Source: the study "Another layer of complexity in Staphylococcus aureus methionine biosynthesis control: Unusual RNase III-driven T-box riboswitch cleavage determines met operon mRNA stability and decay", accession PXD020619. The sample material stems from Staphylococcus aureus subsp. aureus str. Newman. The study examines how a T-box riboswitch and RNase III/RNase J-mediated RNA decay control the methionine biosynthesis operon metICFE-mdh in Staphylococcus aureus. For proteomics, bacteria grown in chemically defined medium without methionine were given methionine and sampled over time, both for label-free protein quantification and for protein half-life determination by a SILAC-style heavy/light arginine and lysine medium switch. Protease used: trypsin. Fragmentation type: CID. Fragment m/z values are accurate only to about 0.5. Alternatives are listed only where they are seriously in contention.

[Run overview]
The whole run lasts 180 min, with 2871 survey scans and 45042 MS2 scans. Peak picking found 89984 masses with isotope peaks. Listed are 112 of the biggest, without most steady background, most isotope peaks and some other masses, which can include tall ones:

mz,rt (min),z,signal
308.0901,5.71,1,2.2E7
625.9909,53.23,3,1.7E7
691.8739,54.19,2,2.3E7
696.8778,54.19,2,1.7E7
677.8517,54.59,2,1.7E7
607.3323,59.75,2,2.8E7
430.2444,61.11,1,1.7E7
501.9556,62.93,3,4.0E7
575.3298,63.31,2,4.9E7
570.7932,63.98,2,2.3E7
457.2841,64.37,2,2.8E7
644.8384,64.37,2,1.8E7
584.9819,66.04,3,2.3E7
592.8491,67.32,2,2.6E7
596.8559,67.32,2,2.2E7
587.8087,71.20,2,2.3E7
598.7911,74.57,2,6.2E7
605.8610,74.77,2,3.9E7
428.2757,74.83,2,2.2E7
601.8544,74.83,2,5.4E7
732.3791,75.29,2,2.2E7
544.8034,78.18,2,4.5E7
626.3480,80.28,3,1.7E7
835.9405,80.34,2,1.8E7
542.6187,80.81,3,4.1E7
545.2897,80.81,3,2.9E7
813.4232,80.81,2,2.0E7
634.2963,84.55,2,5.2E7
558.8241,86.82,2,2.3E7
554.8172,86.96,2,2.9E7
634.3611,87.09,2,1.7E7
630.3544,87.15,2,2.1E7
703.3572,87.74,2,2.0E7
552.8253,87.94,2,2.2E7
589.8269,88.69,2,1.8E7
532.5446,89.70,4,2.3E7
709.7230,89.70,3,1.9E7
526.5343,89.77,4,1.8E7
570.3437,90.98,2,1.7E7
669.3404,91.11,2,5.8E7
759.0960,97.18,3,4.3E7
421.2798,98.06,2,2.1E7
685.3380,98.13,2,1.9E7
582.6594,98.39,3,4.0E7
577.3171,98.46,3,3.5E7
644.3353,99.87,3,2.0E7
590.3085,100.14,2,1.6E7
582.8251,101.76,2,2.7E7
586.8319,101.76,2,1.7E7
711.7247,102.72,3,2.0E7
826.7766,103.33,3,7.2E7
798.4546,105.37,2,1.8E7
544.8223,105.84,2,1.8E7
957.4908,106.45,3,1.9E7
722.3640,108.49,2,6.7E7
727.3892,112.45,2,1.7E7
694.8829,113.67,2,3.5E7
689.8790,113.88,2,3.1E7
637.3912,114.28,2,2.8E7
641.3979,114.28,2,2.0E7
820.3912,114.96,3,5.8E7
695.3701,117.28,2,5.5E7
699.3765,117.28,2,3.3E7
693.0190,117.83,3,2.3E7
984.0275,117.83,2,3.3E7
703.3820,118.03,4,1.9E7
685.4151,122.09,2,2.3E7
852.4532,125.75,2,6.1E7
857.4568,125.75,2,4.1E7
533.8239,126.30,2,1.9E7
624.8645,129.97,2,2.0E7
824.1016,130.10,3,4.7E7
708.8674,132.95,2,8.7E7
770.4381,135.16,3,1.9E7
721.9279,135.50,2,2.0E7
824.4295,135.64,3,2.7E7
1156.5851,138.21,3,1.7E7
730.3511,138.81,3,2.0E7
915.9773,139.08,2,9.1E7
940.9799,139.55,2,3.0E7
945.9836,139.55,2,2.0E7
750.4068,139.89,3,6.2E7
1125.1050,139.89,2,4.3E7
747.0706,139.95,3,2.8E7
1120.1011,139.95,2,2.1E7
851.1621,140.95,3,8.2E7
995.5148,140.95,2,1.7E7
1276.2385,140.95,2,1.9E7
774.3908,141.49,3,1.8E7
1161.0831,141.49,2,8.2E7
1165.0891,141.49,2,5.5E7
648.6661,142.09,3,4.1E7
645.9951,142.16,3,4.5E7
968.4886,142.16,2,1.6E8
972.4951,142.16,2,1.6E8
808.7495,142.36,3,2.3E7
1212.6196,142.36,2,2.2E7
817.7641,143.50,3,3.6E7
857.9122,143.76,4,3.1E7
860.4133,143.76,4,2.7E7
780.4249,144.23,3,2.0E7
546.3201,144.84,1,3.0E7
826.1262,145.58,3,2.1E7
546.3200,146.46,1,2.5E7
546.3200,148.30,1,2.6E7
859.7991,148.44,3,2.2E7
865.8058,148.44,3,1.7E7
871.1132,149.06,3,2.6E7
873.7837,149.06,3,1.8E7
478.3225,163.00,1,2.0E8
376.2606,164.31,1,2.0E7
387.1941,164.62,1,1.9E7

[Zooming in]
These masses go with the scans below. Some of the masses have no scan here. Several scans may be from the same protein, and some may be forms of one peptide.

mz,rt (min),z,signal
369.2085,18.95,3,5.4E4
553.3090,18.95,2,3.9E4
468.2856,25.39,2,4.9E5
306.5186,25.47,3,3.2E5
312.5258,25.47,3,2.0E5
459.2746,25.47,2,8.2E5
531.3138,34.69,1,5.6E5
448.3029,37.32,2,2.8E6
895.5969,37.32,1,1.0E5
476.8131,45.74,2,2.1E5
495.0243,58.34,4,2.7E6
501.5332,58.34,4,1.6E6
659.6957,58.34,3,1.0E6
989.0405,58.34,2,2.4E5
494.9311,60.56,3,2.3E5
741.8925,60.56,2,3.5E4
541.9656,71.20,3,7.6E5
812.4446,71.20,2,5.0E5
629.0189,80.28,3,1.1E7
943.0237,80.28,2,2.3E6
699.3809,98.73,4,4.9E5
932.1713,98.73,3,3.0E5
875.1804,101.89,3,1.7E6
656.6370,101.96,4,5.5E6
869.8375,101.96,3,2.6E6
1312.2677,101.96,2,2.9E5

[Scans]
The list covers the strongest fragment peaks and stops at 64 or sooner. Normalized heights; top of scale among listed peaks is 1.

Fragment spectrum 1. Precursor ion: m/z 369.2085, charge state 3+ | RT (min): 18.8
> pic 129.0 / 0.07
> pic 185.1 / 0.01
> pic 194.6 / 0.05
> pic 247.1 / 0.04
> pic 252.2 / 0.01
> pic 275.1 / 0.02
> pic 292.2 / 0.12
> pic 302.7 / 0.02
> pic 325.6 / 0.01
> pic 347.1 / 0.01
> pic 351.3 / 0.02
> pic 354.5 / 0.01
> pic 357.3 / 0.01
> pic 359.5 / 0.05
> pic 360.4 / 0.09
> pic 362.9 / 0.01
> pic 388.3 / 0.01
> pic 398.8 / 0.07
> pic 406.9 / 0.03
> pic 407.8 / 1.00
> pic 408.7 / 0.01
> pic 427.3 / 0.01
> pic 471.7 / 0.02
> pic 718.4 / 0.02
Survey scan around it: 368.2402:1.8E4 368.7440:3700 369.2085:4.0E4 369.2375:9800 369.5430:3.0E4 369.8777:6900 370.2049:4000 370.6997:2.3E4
Identified fragments: 407.8 [y7++], 292.2 [b2], 398.8 [y7-H2O++], 359.5 [y6++], 194.6 [y3++], 718.4 [b6]
Best hit: YKPITN(deam)GRR - firm

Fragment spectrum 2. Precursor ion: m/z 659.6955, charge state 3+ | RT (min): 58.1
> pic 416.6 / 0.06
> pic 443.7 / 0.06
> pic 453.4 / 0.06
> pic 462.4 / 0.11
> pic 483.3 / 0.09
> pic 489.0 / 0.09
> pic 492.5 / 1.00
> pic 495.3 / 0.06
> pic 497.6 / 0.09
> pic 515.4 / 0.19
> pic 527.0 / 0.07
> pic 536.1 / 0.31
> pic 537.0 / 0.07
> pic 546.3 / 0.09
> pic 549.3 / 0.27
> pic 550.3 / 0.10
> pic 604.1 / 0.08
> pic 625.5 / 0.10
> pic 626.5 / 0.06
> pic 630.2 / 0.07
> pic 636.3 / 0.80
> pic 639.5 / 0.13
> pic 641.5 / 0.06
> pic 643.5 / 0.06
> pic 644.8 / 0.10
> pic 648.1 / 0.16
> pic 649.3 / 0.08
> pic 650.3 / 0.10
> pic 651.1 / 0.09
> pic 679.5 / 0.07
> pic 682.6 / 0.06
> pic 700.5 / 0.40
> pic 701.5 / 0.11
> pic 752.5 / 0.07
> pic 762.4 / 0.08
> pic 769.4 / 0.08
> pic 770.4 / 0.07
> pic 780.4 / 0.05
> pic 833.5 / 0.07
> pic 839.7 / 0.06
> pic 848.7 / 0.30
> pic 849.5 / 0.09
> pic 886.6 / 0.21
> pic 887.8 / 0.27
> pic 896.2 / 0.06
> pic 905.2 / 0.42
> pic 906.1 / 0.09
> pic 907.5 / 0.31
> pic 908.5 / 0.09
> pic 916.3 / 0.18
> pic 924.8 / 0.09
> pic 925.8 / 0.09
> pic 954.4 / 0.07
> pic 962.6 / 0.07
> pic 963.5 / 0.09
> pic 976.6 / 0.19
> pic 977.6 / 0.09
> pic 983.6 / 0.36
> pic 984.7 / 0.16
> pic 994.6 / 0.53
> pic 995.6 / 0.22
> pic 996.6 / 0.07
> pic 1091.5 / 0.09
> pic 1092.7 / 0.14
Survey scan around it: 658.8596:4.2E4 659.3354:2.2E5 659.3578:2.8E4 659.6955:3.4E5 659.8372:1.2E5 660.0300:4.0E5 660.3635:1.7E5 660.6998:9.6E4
Identified fragments: 492.5 [y9++], 636.3 [y18+++], 994.6 [b10], 905.2 [y17++], 700.5 [y7], 983.6 [y9], 907.5 [b9], 536.1 [y10++], 848.7 [y16++], 887.8 [b17++], 995.6 [b10 isotope], 886.6 [y8], 976.6 [b10-H2O], 515.4 [y5], 916.3 [b18++], 984.7 [y9 isotope], 639.5 [b12++], 701.5 [y7 isotope], 1091.5 [b11], 977.6 [b10-H2O isotope], 546.3 [b11++], 908.5 [b9 isotope], 679.5 [b7], 527.0 [y10-H2O++], 495.3 [b5], 643.5 [y6], 780.4 [b15++]
Best hit: APIGRPSPMSPWGKPTLGK - firm

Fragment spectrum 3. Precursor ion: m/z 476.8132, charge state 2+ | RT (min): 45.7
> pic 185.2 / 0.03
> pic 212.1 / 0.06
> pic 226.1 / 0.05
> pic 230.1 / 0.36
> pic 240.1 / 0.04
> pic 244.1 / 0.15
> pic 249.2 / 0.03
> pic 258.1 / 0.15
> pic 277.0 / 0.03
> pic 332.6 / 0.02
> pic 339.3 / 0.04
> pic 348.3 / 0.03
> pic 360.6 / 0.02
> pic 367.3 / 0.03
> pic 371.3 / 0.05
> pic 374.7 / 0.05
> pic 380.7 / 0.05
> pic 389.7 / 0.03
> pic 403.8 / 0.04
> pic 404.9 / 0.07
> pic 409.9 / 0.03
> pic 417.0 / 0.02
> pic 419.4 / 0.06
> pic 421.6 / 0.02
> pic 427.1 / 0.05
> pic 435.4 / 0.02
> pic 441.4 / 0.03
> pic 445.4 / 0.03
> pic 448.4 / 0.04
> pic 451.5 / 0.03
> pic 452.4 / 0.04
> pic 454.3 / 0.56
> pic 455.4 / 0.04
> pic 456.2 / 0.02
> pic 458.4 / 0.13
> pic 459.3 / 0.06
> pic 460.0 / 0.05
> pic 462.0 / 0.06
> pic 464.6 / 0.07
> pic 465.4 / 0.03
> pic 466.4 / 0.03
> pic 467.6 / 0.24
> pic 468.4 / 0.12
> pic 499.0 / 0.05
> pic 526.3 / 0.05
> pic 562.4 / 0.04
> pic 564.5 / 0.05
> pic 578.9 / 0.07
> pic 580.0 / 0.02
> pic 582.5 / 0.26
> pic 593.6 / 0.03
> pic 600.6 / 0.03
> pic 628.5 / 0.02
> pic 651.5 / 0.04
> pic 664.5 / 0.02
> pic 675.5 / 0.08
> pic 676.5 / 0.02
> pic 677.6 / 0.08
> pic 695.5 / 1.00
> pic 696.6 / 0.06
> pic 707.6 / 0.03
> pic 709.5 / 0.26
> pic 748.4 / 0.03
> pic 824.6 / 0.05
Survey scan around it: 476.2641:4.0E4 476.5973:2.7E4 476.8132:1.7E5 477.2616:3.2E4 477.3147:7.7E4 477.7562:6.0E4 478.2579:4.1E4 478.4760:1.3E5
Identified fragments: 695.5 [y6], 454.3 [y4], 230.1 [a2], 709.5 [b6], 582.5 [y5], 467.6 [p-H2O++], 244.1 [y2], 258.1 [b2], 696.6 [y6 isotope], 226.1 [y2-H2O], 371.3 [b3], 455.4 [y4 isotope], 240.1 [b2-H2O], 339.3 [y3-H2O]
Best hit: (cam)-SLLKPLPK - fair

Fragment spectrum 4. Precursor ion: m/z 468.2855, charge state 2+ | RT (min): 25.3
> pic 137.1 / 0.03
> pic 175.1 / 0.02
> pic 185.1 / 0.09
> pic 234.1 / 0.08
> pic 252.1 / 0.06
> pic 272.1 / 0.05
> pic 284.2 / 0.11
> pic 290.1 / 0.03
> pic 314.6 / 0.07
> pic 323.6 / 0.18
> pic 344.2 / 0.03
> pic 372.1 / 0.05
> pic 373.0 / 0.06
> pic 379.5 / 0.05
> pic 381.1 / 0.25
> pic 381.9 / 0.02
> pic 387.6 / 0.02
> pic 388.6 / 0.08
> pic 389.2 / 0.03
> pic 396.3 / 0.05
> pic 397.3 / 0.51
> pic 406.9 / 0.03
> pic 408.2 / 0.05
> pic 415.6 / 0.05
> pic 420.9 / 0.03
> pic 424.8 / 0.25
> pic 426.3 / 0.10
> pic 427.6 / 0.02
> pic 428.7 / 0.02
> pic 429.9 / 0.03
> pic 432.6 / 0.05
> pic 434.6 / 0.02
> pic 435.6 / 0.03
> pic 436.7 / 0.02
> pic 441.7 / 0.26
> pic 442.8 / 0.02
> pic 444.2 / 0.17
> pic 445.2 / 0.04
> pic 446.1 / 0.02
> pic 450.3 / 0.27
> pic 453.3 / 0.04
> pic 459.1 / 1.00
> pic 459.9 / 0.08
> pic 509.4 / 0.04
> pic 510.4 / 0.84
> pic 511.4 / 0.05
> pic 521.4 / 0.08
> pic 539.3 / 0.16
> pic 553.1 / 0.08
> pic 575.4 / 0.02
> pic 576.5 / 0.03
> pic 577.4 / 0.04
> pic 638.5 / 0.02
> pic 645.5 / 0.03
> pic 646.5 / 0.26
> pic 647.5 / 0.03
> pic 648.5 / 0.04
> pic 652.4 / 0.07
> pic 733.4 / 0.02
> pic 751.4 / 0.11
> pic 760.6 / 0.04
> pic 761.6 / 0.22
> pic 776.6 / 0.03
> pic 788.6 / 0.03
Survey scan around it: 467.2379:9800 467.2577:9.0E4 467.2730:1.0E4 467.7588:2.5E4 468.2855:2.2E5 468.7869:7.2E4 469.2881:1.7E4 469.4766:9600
Identified fragments: 459.1 [p-H2O++], 510.4 [y4], 397.3 [y3], 646.5 [y5], 424.8 [y7++], 761.6 [y6], 323.6 [y5++], 539.3 [b5], 284.2 [y2], 751.4 [b7], 426.3 [b4], 185.1 [y1], 521.4 [b5-H2O], 652.4 [b6], 272.1 [b3-H2O], 408.2 [b4-H2O], 647.5 [y5 isotope], 290.1 [b3], 733.4 [b7-H2O], 175.1 [b2]
Best hit: SSDK(+8)LIVR(+10) - firm

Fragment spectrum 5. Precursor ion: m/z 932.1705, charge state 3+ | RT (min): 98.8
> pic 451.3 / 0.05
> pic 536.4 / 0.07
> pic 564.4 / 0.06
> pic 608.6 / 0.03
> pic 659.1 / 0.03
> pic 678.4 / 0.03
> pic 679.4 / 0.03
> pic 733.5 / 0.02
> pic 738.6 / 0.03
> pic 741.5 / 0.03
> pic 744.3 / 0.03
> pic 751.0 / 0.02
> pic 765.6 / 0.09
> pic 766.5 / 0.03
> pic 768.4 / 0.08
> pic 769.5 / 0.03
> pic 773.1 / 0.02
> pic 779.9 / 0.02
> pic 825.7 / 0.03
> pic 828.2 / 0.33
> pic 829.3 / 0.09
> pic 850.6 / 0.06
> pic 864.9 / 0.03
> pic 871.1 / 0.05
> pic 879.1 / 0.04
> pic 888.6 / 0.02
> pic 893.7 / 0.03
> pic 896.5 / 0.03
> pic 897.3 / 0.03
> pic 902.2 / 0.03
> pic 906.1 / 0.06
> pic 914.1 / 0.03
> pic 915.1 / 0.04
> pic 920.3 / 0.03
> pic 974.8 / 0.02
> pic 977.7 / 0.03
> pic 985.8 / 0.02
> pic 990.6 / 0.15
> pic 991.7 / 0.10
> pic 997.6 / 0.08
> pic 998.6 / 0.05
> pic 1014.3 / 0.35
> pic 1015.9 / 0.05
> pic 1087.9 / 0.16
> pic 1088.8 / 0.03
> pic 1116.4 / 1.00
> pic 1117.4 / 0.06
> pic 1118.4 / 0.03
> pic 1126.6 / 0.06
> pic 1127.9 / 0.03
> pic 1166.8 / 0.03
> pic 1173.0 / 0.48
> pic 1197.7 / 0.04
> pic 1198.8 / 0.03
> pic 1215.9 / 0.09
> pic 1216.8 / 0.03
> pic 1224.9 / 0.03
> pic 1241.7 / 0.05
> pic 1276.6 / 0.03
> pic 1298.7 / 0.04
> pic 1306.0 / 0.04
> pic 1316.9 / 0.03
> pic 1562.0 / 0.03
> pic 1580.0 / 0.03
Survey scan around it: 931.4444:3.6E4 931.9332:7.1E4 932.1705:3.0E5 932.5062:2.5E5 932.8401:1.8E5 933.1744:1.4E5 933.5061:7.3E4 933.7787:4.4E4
Identified fragments: 1116.4 [y22++], 1173.0 [y23++], 1014.3 [y20++], 828.2 [y24+++], 1087.9 [y21++], 990.6 [y9], 991.7 [y9 isotope], 1215.9 [y11], 765.6 [y7], 768.4 [b7], 564.4 [b5], 1015.9 [b20++], 451.3 [b4], 1306.0 [y25++], 1580.0 [b16], 1316.9 [y12], 766.5 [y7 isotope], 896.5 [b9], 1216.8 [y11 isotope], 769.5 [b7 isotope], 985.8 [y19++]
Best hit: ALEHLGFGALELGGITPKPQPGNPQPR - firm

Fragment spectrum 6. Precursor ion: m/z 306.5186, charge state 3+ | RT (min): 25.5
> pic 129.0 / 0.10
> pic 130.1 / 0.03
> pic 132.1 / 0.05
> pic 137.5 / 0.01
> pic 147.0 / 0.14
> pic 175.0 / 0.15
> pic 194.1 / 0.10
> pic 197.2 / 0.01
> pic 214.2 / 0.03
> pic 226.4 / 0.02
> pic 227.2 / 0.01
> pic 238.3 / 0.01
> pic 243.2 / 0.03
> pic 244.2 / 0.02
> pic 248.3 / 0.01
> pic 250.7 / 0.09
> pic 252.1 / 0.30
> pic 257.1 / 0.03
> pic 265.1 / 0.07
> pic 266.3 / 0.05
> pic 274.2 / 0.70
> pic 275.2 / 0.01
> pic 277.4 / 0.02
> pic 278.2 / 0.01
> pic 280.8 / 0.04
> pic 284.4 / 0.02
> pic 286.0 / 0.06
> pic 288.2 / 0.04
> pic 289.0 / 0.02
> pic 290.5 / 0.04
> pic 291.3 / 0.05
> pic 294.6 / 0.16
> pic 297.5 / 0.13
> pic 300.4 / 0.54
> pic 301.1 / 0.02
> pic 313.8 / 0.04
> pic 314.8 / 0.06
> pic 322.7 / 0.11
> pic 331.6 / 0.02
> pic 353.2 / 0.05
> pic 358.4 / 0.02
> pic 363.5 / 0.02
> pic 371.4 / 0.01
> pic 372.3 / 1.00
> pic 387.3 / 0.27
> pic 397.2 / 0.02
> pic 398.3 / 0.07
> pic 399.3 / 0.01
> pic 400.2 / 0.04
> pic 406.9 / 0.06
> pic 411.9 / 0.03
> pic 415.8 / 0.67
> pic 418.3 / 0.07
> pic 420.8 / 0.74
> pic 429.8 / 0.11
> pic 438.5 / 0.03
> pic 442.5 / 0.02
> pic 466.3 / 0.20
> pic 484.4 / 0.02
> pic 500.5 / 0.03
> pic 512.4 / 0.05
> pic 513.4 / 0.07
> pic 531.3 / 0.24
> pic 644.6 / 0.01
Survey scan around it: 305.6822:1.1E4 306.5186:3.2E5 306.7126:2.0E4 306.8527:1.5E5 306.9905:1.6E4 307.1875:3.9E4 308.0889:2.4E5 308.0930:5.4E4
Identified fragments: 372.3 [y6++ or b7++], 274.2 [y2], 415.8 [y7++], 387.3 [y3], 531.3 [b5], 175.0 [b2 or y1], 147.0 [a2], 322.7 [b6++], 194.1 [y3++], 250.7 [y4++], 418.3 [b4], 314.8 [y5++], 400.2 [b4-H2O]
Best hit: SSDKLIVR - firm

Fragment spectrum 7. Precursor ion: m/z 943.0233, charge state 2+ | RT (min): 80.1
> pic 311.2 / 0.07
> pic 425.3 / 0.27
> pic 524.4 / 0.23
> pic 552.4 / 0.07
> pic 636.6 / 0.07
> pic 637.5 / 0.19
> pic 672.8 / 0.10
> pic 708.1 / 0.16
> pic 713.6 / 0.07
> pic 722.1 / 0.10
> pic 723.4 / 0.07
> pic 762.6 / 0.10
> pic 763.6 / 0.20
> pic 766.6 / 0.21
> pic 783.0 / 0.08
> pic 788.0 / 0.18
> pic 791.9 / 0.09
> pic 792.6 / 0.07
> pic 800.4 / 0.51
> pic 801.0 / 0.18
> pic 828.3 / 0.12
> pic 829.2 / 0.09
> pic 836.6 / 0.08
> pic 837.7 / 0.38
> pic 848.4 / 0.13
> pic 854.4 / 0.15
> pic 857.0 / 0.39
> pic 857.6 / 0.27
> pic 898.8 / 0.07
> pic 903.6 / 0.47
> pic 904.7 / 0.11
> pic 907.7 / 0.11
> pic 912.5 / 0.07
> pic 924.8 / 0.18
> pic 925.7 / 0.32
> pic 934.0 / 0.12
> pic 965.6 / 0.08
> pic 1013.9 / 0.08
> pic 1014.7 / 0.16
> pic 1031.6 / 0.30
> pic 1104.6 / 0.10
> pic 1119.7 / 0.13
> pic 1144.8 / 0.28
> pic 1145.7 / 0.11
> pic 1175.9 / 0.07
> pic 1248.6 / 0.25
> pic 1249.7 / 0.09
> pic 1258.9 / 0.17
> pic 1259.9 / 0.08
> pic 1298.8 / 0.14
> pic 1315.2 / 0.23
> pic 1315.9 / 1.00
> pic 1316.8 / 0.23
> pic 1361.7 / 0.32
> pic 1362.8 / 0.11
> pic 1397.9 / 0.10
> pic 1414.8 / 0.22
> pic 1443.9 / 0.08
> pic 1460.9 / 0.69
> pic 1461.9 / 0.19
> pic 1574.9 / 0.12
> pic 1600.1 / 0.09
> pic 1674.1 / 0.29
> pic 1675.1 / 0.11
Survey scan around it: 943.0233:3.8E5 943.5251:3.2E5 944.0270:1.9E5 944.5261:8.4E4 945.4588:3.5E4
Identified fragments: 1315.9 [y12], 1460.9 [b14], 800.4 [y15++], 903.6 [y8], 857.0 [y16++], 837.7 [b16++], 1361.7 [b13], 1031.6 [y9], 1674.1 [b16], 1144.8 [y10], 425.3 [y4], 1248.6 [b12], 524.4 [y5], 1316.8 [y12 isotope], 1414.8 [y13], 766.6 [y7], 637.5 [y6], 1461.9 [b14 isotope], 788.0 [b15++], 1258.9 [y11], 1014.7 [y9-NH3], 708.1 [y13++], 854.4 [b9], 1298.8 [y12-NH3], 1119.7 [b11], 1574.9 [b15], 934.0 [p-H2O++], 1362.8 [b13 isotope], 904.7 [y8 isotope], 1675.1 [b16 isotope], 1145.7 [y10 isotope], 907.7 [y17++], 1397.9 [y13-NH3], 1600.1 [y15], 1249.7 [b12 isotope], 1443.9 [b14-NH3], 965.6 [b10-NH3], 1259.9 [y11 isotope], 836.6 [b9-H2O], 311.2 [y3], 713.6 [a8], 898.8 [y17-H2O++], 723.4 [b8-H2O], 552.4 [b6-H2O]
Best hit: ATIGQVGNLQHELVNVGK(+8) - firm

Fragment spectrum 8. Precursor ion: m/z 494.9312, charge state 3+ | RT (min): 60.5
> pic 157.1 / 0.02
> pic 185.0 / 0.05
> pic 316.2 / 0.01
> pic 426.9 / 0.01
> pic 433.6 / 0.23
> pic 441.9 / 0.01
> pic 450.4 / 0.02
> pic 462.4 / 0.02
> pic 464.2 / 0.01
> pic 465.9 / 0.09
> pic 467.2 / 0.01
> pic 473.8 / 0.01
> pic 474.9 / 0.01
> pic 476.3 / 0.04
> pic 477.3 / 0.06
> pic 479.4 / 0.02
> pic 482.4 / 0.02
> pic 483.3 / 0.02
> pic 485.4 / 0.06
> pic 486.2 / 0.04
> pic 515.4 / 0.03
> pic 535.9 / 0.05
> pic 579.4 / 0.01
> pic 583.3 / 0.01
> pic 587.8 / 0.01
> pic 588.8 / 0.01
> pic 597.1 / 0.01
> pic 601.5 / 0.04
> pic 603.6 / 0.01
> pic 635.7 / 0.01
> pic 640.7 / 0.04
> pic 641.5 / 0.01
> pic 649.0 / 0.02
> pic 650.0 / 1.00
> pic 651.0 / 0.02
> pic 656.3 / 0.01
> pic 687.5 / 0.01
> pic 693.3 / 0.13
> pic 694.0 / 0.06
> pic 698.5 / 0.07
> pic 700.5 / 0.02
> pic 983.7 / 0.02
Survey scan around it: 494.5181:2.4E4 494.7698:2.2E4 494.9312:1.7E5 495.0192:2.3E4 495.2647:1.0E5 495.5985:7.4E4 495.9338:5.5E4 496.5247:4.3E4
Relative to scan 2, this peptide measures about 494.29 Da lighter. Recurring here: scan 2's y5, y7 and y10++. Moved by the same mass, divided by the ion's charge: that scan's b7 to 185.0 (b2 here), y16++ to 601.5 (y11++ here).
Identified fragments: 650.0 [y12++], 433.6 [y12+++], 693.3 [y13++], 185.0 [b2], 535.9 [y10++], 601.5 [y11++], 515.4 [y5], 700.5 [y7], 482.4 [b5-H2O]
Best hit: PSPMSPWGKPTLGK - firm

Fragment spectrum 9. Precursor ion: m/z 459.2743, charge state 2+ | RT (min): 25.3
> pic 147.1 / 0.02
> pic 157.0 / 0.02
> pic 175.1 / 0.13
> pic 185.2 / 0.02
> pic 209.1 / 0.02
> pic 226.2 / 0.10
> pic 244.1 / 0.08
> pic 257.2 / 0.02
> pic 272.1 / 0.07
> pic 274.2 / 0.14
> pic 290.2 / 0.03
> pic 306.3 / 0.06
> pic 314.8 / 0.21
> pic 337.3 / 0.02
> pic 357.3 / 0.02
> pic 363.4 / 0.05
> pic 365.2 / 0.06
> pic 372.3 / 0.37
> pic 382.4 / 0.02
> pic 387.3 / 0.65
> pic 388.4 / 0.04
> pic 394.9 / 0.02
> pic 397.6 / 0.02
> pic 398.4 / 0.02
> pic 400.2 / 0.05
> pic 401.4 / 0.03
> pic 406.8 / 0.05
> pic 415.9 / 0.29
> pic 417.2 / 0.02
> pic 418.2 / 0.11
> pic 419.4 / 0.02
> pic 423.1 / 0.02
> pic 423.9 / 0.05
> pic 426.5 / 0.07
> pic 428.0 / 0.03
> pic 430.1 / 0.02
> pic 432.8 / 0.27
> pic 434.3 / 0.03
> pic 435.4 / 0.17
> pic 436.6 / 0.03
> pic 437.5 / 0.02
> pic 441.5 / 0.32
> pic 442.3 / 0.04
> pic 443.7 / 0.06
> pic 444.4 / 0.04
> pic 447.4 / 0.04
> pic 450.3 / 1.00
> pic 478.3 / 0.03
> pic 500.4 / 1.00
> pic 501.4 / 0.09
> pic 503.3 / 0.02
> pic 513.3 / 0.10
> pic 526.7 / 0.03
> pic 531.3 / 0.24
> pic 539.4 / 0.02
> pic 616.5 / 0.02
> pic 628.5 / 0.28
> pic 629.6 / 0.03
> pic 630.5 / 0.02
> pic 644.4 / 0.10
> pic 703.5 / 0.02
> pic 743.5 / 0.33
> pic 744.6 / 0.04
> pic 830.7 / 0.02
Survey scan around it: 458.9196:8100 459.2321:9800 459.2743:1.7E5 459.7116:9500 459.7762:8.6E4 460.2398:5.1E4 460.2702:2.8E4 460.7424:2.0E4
The same neutral mass as scan 6, in a different charge state and at about the same time. Recurring here: scan 6's b4, b5, y2, y3, y5++ and y7++.
Identified fragments: 500.4 [y4], 450.3 [p-H2O++], 387.3 [y3], 372.3 [y6++ or b7++], 743.5 [y6], 415.9 [y7++], 628.5 [y5], 531.3 [b5], 314.8 [y5++], 274.2 [y2], 175.1 [b2 or y1], 418.2 [b4], 644.4 [b6], 513.3 [b5-H2O], 501.4 [y4 isotope], 272.1 [b3-H2O], 400.2 [b4-H2O], 388.4 [y3 isotope], 744.6 [y6 isotope], 290.2 [b3], 629.6 [y5 isotope], 419.4 [b4 isotope], 147.1 [a2]
Best hit: SSDKLIVR - firm

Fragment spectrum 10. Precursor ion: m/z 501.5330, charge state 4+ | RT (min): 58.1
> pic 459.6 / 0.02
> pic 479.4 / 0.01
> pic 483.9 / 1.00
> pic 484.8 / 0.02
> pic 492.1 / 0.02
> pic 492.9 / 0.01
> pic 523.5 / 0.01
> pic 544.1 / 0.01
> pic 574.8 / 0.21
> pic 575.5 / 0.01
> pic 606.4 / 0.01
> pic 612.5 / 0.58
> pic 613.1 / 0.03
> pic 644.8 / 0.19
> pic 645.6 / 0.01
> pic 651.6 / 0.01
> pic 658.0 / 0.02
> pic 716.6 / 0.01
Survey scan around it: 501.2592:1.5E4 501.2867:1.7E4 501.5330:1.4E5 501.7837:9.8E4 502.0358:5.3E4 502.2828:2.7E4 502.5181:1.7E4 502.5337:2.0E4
Identified fragments: 612.5 [y17+++], 574.8 [y16+++], 644.8 [b12++ or y18+++], 459.6 [b9++]
Best hit: APIGR(+10)PSPMSPWGK(+8)PTLGK(+8) - speculative

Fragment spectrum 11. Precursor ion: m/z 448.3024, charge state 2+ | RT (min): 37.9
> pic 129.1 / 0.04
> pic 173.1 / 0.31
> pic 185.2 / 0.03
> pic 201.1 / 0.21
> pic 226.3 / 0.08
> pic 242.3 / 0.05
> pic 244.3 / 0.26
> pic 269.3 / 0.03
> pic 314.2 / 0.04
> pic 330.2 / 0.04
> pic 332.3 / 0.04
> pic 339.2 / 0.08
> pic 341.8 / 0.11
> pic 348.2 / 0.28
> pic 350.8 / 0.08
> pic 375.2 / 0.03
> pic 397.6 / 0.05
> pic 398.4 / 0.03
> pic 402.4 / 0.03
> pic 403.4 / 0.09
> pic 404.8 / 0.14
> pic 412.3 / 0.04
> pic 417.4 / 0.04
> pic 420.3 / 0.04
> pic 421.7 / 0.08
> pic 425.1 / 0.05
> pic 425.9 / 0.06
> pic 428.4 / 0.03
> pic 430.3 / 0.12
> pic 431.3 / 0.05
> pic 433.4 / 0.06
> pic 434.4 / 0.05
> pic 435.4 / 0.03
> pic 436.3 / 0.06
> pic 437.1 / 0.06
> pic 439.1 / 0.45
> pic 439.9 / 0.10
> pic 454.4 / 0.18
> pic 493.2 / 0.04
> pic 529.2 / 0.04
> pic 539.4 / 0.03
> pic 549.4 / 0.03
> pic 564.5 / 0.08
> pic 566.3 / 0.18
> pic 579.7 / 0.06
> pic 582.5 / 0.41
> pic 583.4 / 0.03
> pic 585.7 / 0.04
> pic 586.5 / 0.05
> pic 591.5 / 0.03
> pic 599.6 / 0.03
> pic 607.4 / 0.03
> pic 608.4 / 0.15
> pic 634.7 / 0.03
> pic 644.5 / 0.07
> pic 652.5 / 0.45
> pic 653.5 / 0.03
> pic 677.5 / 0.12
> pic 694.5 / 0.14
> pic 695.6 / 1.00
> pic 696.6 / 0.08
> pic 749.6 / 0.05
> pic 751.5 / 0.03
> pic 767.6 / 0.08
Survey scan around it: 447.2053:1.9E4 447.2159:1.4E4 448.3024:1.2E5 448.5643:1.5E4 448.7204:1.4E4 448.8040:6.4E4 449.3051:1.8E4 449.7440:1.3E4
Identified fragments: 695.6 [y6], 439.1 [p-H2O++], 652.5 [b6], 582.5 [y5], 173.1 [a2], 348.2 [y6++], 244.3 [y2], 201.1 [b2], 454.4 [y4], 404.8 [y7++], 677.5 [y6-H2O], 226.3 [y2-H2O], 696.6 [y6 isotope], 564.5 [y5-H2O], 749.6 [b7], 314.2 [b3], 583.4 [y5 isotope], 539.4 [b5], 653.5 [b6 isotope]
Best hit: SLLKPLPK - firm

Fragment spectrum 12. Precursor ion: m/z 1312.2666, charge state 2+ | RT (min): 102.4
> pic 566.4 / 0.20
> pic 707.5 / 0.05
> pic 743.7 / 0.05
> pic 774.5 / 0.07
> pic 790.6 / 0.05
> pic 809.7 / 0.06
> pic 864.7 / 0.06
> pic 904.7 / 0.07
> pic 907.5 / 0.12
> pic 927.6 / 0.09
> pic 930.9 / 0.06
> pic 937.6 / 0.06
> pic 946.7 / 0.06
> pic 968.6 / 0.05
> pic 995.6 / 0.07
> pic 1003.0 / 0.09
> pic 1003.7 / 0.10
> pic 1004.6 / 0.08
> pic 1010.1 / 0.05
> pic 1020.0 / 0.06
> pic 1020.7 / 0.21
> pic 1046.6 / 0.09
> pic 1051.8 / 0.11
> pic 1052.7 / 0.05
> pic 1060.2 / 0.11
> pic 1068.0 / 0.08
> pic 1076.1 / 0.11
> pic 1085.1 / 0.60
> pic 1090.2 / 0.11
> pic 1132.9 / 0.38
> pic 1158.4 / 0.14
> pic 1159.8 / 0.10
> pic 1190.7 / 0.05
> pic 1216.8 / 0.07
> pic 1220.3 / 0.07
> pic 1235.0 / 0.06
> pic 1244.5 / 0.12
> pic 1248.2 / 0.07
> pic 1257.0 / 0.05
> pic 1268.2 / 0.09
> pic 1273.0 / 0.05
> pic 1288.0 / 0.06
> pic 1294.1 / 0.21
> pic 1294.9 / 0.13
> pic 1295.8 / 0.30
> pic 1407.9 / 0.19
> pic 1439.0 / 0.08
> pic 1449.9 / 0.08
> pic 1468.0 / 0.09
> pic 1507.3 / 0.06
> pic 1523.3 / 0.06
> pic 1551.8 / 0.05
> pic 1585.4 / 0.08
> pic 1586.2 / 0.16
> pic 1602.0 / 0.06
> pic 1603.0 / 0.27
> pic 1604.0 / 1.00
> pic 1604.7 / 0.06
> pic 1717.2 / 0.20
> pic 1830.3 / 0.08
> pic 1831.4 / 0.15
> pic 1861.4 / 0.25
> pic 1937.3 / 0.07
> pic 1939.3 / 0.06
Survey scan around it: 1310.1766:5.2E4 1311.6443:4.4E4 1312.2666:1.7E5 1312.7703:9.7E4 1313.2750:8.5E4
Identified fragments: 1604.0 [y15], 1085.1 [y20++], 1132.9 [y21-H2O++], 1020.7 [b10], 1717.2 [y16], 1407.9 [y13], 1831.4 [y17], 1158.4 [b22++], 907.5 [b9], 1090.2 [b21++], 1051.8 [y9], 1003.7 [b10-NH3], 1937.3 [b19], 1216.8 [b12], 1052.7 [y9 isotope]
Best hit: VGNALPLQNIPVGTVVHNIELK(+8)PGK(+8) - good

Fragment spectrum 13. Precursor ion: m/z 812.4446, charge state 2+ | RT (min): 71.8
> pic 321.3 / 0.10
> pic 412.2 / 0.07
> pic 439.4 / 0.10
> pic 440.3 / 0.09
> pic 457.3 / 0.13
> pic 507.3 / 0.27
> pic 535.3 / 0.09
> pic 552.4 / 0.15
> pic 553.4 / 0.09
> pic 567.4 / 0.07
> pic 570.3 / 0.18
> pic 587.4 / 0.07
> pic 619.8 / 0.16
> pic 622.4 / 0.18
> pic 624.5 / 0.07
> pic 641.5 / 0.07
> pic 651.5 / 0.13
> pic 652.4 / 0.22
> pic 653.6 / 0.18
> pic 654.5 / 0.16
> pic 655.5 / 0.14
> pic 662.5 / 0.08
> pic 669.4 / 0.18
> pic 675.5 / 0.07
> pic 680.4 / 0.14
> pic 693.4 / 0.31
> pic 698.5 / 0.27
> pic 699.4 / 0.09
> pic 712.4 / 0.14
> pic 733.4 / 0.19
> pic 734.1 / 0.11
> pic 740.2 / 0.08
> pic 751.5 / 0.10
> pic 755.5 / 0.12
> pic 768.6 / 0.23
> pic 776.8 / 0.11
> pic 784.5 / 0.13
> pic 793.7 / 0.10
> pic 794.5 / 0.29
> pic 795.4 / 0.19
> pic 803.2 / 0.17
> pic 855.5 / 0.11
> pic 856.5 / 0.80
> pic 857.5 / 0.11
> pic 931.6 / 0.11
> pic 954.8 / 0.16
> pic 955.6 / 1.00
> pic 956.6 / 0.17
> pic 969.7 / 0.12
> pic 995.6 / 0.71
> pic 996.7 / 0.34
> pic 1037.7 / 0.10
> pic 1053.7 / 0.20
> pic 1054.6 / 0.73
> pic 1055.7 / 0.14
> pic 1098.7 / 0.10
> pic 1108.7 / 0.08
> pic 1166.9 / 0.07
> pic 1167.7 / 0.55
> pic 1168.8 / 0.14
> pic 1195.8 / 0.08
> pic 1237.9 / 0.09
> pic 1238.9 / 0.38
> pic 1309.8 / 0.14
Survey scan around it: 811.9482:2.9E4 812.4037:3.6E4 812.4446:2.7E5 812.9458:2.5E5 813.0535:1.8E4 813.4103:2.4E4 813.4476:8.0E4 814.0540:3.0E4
Identified fragments: 955.6 [y8], 856.5 [y7], 1054.6 [y9], 1167.7 [y10], 1238.9 [y11], 693.4 [y6], 507.3 [y4], 768.6 [b8], 652.4 [b7-NH3], 622.4 [y5], 570.3 [b6], 669.4 [b7], 956.6 [y8 isotope], 552.4 [b6-H2O], 1055.7 [y9 isotope], 1168.8 [y10 isotope], 457.3 [b5], 651.5 [b7-H2O], 857.5 [y7 isotope], 931.6 [b9], 751.5 [b8-NH3], 439.4 [b5-H2O], 321.3 [y2], 641.5 [a7], 675.5 [y6-H2O]
Best hit: SANIALVVYADGEK(+8)R(+10) - firm

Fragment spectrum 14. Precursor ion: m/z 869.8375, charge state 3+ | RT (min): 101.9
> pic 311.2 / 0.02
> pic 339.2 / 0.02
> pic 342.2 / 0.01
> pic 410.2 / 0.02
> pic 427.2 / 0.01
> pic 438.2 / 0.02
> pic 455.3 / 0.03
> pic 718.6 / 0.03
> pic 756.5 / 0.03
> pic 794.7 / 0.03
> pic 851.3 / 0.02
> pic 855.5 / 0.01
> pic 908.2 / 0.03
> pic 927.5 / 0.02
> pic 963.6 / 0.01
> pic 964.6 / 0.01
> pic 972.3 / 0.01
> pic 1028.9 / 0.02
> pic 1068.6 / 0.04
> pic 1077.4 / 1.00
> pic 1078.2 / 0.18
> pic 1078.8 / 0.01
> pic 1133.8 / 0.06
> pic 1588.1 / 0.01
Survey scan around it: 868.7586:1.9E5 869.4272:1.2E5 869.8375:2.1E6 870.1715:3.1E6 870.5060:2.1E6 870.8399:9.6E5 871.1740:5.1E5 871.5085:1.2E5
Identified fragments: 1077.4 [y20++], 1133.8 [y21++], 794.7 [y15++], 908.2 [y17++], 718.6 [y20+++], 756.5 [y21+++], 455.3 [b5], 438.2 [b5-NH3], 1588.1 [y15], 342.2 [b4]
Best hit: VGNALPLQNIPVGTVVHNIELKPGK - good

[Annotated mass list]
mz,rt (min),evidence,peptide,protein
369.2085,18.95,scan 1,YKPITN(deam)GRR,rplB
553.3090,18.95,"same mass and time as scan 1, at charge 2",YKPITN(deam)GRR,rplB
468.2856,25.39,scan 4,SSDK(+8)LIVR(+10),rplB
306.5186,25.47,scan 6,SSDKLIVR,rplB
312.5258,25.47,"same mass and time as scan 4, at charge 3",SSDK(+8)LIVR(+10),rplB
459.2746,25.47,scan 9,SSDKLIVR,rplB
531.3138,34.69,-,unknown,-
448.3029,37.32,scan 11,SLLKPLPK,rplB
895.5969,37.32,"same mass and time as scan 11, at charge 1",SLLKPLPK,rplB
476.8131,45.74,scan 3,(cam)-SLLKPLPK (uncertain),"rplB, if the peptide is right"
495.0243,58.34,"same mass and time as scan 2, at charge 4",APIGRPSPMSPWGKPTLGK,rplB
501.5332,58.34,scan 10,APIGR(+10)PSPMSPWGK(+8)PTLGK(+8) (only a guess),"rplB, if the peptide is right"
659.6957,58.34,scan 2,APIGRPSPMSPWGKPTLGK,rplB
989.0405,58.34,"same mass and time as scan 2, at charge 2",APIGRPSPMSPWGKPTLGK,rplB
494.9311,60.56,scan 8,PSPMSPWGKPTLGK,rplB
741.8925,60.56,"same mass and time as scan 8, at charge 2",PSPMSPWGKPTLGK,rplB
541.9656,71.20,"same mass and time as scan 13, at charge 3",SANIALVVYADGEK(+8)R(+10),rplB
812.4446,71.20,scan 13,SANIALVVYADGEK(+8)R(+10),rplB
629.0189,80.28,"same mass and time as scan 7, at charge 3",ATIGQVGNLQHELVNVGK(+8),rplB
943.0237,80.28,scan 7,ATIGQVGNLQHELVNVGK(+8),rplB
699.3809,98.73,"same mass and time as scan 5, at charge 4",ALEHLGFGALELGGITPKPQPGNPQPR,pyrD
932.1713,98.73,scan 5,ALEHLGFGALELGGITPKPQPGNPQPR,pyrD
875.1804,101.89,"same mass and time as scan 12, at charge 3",VGNALPLQNIPVGTVVHNIELK(+8)PGK(+8),rplB
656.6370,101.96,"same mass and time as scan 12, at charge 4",VGNALPLQNIPVGTVVHNIELK(+8)PGK(+8),rplB
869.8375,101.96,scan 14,VGNALPLQNIPVGTVVHNIELKPGK,rplB
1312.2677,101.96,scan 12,VGNALPLQNIPVGTVVHNIELK(+8)PGK(+8),rplB

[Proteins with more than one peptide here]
- Scans 1, 2, 4, 6, 7, 8, 9, 11, 12, 13 and 14: 8 peptides of Large ribosomal subunit protein uL2 (rplB, A6QJ89). These scans cover residues 6-14, 32-39, 88-102, 126-150, 190-207, 239-257 and 265-272 of its 277 residues. Scans 3 and 10 may belong here too.